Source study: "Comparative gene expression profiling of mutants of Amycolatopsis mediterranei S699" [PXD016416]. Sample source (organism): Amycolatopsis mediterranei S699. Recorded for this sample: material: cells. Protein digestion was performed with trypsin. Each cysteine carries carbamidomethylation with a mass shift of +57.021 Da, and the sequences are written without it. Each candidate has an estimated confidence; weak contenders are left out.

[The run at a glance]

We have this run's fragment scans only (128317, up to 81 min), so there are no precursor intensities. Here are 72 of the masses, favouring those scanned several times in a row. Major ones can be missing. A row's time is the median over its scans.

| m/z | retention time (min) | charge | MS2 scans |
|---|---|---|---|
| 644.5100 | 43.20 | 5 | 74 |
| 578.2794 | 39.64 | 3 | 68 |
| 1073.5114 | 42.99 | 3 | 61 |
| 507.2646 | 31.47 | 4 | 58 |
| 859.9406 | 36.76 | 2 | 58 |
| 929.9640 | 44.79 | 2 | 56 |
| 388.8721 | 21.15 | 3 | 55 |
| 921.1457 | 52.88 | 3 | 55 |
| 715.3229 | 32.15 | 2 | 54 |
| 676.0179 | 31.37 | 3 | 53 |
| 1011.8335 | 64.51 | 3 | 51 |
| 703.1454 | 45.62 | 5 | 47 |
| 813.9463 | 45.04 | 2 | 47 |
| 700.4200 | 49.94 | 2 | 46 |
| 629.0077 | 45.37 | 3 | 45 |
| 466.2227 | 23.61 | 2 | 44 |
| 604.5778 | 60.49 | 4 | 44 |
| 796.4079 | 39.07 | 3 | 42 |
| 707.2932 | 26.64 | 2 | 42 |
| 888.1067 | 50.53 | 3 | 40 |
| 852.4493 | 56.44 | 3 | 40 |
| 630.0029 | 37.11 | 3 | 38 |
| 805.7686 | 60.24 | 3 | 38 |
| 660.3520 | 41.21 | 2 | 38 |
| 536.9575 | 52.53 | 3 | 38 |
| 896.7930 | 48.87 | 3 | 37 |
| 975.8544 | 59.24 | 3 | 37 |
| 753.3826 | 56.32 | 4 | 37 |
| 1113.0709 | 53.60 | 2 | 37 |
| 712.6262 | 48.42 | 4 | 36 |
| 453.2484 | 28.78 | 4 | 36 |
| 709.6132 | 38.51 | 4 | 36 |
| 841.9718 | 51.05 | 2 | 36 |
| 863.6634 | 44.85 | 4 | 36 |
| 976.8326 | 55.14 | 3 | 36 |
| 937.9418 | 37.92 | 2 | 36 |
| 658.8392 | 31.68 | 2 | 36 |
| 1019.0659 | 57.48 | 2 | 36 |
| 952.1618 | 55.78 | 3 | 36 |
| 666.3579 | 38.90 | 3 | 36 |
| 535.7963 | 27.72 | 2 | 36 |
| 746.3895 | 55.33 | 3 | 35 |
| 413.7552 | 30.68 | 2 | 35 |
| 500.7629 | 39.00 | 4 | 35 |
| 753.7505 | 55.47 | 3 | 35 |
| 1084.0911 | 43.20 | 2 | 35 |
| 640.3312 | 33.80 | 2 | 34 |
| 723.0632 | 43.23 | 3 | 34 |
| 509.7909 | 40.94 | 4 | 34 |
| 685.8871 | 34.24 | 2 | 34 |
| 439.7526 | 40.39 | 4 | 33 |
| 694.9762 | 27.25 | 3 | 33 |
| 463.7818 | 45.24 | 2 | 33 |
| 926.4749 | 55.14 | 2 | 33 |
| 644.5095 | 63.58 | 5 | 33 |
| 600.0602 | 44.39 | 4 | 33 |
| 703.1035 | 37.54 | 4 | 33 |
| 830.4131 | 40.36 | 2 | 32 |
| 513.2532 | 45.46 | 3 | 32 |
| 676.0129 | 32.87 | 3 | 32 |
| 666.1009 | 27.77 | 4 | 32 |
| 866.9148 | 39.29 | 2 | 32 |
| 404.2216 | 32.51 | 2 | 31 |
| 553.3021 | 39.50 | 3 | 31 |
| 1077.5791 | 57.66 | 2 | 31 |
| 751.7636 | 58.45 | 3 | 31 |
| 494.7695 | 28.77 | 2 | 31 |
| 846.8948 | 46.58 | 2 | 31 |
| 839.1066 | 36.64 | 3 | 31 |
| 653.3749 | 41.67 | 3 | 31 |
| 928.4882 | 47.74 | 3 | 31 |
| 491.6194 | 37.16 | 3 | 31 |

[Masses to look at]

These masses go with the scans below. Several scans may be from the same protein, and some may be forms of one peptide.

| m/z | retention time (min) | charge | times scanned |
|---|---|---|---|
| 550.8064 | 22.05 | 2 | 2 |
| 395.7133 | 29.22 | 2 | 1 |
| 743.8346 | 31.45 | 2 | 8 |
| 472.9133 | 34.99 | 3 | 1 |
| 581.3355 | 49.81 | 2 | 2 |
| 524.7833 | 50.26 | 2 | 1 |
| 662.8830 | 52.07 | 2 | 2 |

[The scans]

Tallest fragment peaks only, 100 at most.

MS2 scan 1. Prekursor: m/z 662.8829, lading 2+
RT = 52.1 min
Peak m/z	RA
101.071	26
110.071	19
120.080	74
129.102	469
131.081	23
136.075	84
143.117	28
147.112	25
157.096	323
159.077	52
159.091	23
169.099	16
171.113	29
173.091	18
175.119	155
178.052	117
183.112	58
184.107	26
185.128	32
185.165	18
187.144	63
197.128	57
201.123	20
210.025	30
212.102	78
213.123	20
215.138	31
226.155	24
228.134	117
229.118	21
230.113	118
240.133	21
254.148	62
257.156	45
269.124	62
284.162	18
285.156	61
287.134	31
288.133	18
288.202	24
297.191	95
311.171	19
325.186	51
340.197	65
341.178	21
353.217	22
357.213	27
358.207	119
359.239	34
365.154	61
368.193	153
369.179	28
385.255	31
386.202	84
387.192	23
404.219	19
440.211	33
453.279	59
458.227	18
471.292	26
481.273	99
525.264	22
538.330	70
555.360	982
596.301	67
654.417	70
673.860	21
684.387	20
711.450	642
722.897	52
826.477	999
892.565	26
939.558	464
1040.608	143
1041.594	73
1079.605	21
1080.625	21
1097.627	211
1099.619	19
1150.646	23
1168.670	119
Assigned peaks:
175.12: y1 +R
288.20: y2 +L
359.24: y3 +A
555.36: y5 +PV
711.45: y7 +GV
826.48: y8 +D
939.56: y9 +I
1040.61: y10 +T
1097.63: y11 +G
1168.67: y12 +A
157.10: b2 +GV
228.13: b3 +A
285.16: b4 +G
386.20: b5 +T
1150.65: b13
538.33: y5-NH3
368.19: b5-H2O
481.27: b6-H2O
596.30: b7-H2O
129.10: a2
358.21: a5
131.08: int GT-CO
143.12: int VA-CO
159.08: int GT
171.11: int VA
185.13: int AL
187.14: int TI-CO
197.13: int VP
201.12: int ID-CO
212.10: int AGT-H2O
215.14: int TI
229.12: int ID
230.11: int AGT
254.15: int GVP
353.22: int GVPV
369.18: int DGVP
Sequence: GVAGTIDGVPVALR (0.99)

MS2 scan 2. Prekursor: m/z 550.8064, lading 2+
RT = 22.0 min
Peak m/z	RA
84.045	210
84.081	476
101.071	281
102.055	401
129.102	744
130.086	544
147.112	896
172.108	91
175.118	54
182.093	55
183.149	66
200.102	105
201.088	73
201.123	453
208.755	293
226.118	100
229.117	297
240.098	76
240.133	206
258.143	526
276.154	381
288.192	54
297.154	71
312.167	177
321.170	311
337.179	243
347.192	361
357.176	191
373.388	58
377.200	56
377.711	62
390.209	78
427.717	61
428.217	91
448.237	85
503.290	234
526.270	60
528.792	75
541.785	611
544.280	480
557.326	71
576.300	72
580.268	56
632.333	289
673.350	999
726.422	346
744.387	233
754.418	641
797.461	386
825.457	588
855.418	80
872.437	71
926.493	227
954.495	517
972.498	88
Assigned peaks:
147.11: y1 +K
276.15: y2 +E
347.19: y3 +A
557.33: y5 +PL
544.28: b5
321.17: b6++ +P
754.42: b7 +L
377.71: b7++
825.46: b8 +A
954.50: b9 +E
129.10: y1-H2O
130.09: y1-NH3
258.14: y2-H2O
926.49: y9-H2O
526.27: b5-H2O
312.17: b6-H2O++
726.42: a7
797.46: a8
201.09: int AE
84.05: imm(E-H2O)
84.08: imm(K-NH3)
101.07: imm(Q)
102.06: imm(E)
Sequence: RTQGTPLAEK (0.85)

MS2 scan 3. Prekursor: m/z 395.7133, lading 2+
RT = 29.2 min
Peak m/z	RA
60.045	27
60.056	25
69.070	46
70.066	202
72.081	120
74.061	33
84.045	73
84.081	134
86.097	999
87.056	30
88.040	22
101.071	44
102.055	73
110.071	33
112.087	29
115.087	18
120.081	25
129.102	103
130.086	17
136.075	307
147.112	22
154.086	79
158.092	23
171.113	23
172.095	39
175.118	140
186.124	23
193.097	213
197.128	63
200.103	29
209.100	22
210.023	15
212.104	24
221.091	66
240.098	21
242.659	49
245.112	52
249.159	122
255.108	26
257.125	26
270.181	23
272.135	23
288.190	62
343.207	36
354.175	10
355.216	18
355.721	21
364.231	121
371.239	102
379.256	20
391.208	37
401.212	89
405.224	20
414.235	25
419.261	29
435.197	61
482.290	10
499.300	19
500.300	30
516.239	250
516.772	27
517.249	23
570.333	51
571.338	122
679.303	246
Assigned peaks:
175.12: y1 +R
371.24: y3 +PV
499.30: y4 +Q
570.33: y5 +A
221.09: b2 +GY
158.09: y1-NH3
193.10: a2
70.07: imm(P)
72.08: imm(V)
84.05: imm(Q-NH3)
101.07: imm(Q)
112.09: imm(R-NH3)
136.08: imm(Y)
Sequence: GYAQPVR (0.85)

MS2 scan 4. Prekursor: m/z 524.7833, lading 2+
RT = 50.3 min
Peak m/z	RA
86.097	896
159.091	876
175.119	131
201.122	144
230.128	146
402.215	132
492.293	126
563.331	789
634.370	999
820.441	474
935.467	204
Assigned peaks:
175.12: y1 +R
492.29: y4 +AFV
563.33: y5 +A
634.37: y6 +A
820.44: y7 +W
935.47: y8 +D
402.22: y7-NH3++
201.12: a2
86.10: imm(L/I)
159.09: imm(W)
Sequence: LDWAAAFVR (0.99)

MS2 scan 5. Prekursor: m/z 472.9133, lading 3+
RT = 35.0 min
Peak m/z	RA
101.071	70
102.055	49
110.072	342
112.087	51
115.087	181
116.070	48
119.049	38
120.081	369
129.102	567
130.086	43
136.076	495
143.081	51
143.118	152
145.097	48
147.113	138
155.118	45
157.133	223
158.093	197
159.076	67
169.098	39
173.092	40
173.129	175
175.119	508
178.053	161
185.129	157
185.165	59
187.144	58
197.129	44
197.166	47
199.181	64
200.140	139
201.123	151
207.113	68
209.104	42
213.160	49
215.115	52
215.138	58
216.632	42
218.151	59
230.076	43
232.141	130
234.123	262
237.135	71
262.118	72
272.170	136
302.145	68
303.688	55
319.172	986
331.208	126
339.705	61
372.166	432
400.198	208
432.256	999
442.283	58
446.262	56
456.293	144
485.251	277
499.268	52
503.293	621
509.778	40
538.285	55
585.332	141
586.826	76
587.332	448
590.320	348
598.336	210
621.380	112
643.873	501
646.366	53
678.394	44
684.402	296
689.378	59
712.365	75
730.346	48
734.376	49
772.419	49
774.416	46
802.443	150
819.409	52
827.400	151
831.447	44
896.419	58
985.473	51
Assigned peaks:
175.12: y1 +R
232.14: y2 +G
319.17: y3 +S
432.26: y4 +L
216.63: y4++
503.29: y5 +A
590.32: y6 +S
372.17: b3 +YAH
485.25: b4 +I
598.34: b5 +I
827.40: b7 +ND
985.47: b9 +SA
158.09: y1-NH3
215.12: y2-NH3
302.15: y3-NH3
234.12: b4-H2O++
896.42: b8-H2O
207.11: a2
157.13: int AL-CO
159.08: int SA
173.13: int LS-CO
185.13: int AL
201.12: int LS
209.10: int AH
230.08: int ND
110.07: imm(H)
112.09: imm(R-NH3)
136.08: imm(Y)
Sequence: YAHIINDSALSGR (0.99)

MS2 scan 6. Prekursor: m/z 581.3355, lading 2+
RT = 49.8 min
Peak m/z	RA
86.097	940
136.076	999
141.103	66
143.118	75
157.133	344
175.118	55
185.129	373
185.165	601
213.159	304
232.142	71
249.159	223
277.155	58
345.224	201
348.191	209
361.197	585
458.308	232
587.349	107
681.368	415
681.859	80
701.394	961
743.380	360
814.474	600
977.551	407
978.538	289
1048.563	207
Assigned peaks:
175.12: y1 +R
232.14: y2 +G
345.22: y3 +L
458.31: y4 +I
587.35: y5 +E
701.39: y6 +N
814.47: y7 +L
977.55: y8 +Y
1048.56: y9 +A
185.13: b2 +LA
348.19: b3 +Y
157.13: a2
249.16: int YL-CO
277.16: int YL
86.10: imm(L/I)
136.08: imm(Y)
Sequence: LAYLNEILGR (0.99)

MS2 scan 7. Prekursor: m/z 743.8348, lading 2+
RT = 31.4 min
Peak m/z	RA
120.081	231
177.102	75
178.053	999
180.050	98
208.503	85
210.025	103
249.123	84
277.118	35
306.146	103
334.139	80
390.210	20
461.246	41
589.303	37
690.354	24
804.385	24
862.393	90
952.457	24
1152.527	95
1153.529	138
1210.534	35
Assigned peaks:
1153.53: y9
334.14: b3 +AFD
306.15: a3
120.08: imm(F)
Sequence: AFDMMCERALSR (0.40)

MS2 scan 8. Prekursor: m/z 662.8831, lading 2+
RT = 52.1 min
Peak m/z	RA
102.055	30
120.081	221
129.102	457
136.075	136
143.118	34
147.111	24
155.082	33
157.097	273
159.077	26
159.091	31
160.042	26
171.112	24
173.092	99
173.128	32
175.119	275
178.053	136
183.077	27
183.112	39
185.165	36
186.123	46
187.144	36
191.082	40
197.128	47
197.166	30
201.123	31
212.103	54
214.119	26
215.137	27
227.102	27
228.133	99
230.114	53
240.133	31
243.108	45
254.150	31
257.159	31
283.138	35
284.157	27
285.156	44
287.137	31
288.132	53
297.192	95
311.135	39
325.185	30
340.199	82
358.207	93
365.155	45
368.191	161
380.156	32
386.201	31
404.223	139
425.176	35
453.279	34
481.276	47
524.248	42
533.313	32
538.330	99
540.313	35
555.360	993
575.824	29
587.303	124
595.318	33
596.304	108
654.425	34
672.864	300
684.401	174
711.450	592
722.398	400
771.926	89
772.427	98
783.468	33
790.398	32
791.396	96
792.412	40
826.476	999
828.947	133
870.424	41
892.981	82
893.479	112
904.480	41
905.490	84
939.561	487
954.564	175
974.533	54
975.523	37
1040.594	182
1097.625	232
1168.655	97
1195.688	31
Same precursor as scan 1 and at about the same time. The peaks in common include that scan's y1, y5, y7, y8, y9, y10, y11 and y12.
Assigned peaks:
175.12: y1 +R
555.36: y5
654.43: y6 +V
711.45: y7 +G
826.48: y8 +D
939.56: y9 +I
1040.59: y10 +T
1097.63: y11 +G
1168.66: y12 +A
157.10: b2 +GV
228.13: b3 +A
285.16: b4 +G
386.20: b5 +T
538.33: y5-NH3
540.31: y11-H2O++
575.82: y12-H2O++
368.19: b5-H2O
481.28: b6-H2O
596.30: b7-H2O
129.10: a2
257.16: a4
358.21: a5
143.12: int VA-CO
159.08: int GT
171.11: int VA
187.14: int TI-CO
197.13: int VP
212.10: int AGT-H2O
215.14: int TI
230.11: int AGT
254.15: int GVP
Sequence: GVAGTIDGVPVALR (0.99)

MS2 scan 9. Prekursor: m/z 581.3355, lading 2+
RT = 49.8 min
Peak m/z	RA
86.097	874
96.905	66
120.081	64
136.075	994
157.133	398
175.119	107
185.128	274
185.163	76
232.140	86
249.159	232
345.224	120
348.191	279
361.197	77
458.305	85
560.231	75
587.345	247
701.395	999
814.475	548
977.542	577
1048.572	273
Same precursor as scan 6 and at about the same time. The peaks in common include that scan's y2, y3, y4, y5, y6, y7, y8 and y9.
Assigned peaks:
175.12: y1 +R
232.14: y2 +G
345.22: y3 +L
458.31: y4 +I
587.35: y5 +E
701.40: y6 +N
814.48: y7 +L
977.54: y8 +Y
1048.57: y9 +A
185.13: b2 +LA
348.19: b3 +Y
157.13: a2
86.10: imm(L/I)
136.08: imm(Y)
Sequence: LAYLNEILGR (0.99)

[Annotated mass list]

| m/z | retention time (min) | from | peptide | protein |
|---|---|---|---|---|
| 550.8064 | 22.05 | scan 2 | RTQGTPLAEK | Acyl-CoA dehydrogenase (A0A9R0UCF1) |
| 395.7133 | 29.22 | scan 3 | GYAQPVR | Glyoxalase/bleomycin resistance protein/dioxygenase (A0A9R0NQJ0) |
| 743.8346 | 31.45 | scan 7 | AFDMMCERALSR (only a guess) | Acyl-CoA dehydrogenase (A0A9R0UCF1), if the peptide is right |
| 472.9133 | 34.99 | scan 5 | YAHIINDSALSGR | Acyl-CoA dehydrogenase (A0A9R0UCF1) |
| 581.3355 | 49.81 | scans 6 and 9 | LAYLNEILGR | Acyl-CoA dehydrogenase (A0A9R0UCF1) |
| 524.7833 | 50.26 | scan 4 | LDWAAAFVR | Acyl-CoA dehydrogenase (A0A9R0UCF1) |
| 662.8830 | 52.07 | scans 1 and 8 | GVAGTIDGVPVALR | Glyoxalase/bleomycin resistance protein/dioxygenase (A0A9R0NQJ0) |

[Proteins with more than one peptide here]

- Scans 1, 3 and 8: 2 peptides of Glyoxalase/bleomycin resistance protein/dioxygenase (RAM_01255, A0A9R0NQJ0). These scans cover residues 46-59 and 138-144 of its 144 residues.
- Scans 2, 4, 5, 6 and 9: 4 peptides of Acyl-CoA dehydrogenase (RAM_36835, A0A9R0UCF1). These scans cover residues 14-22, 81-90, 287-296 and 424-436 of its 439 residues. Scan 7 may belong here too.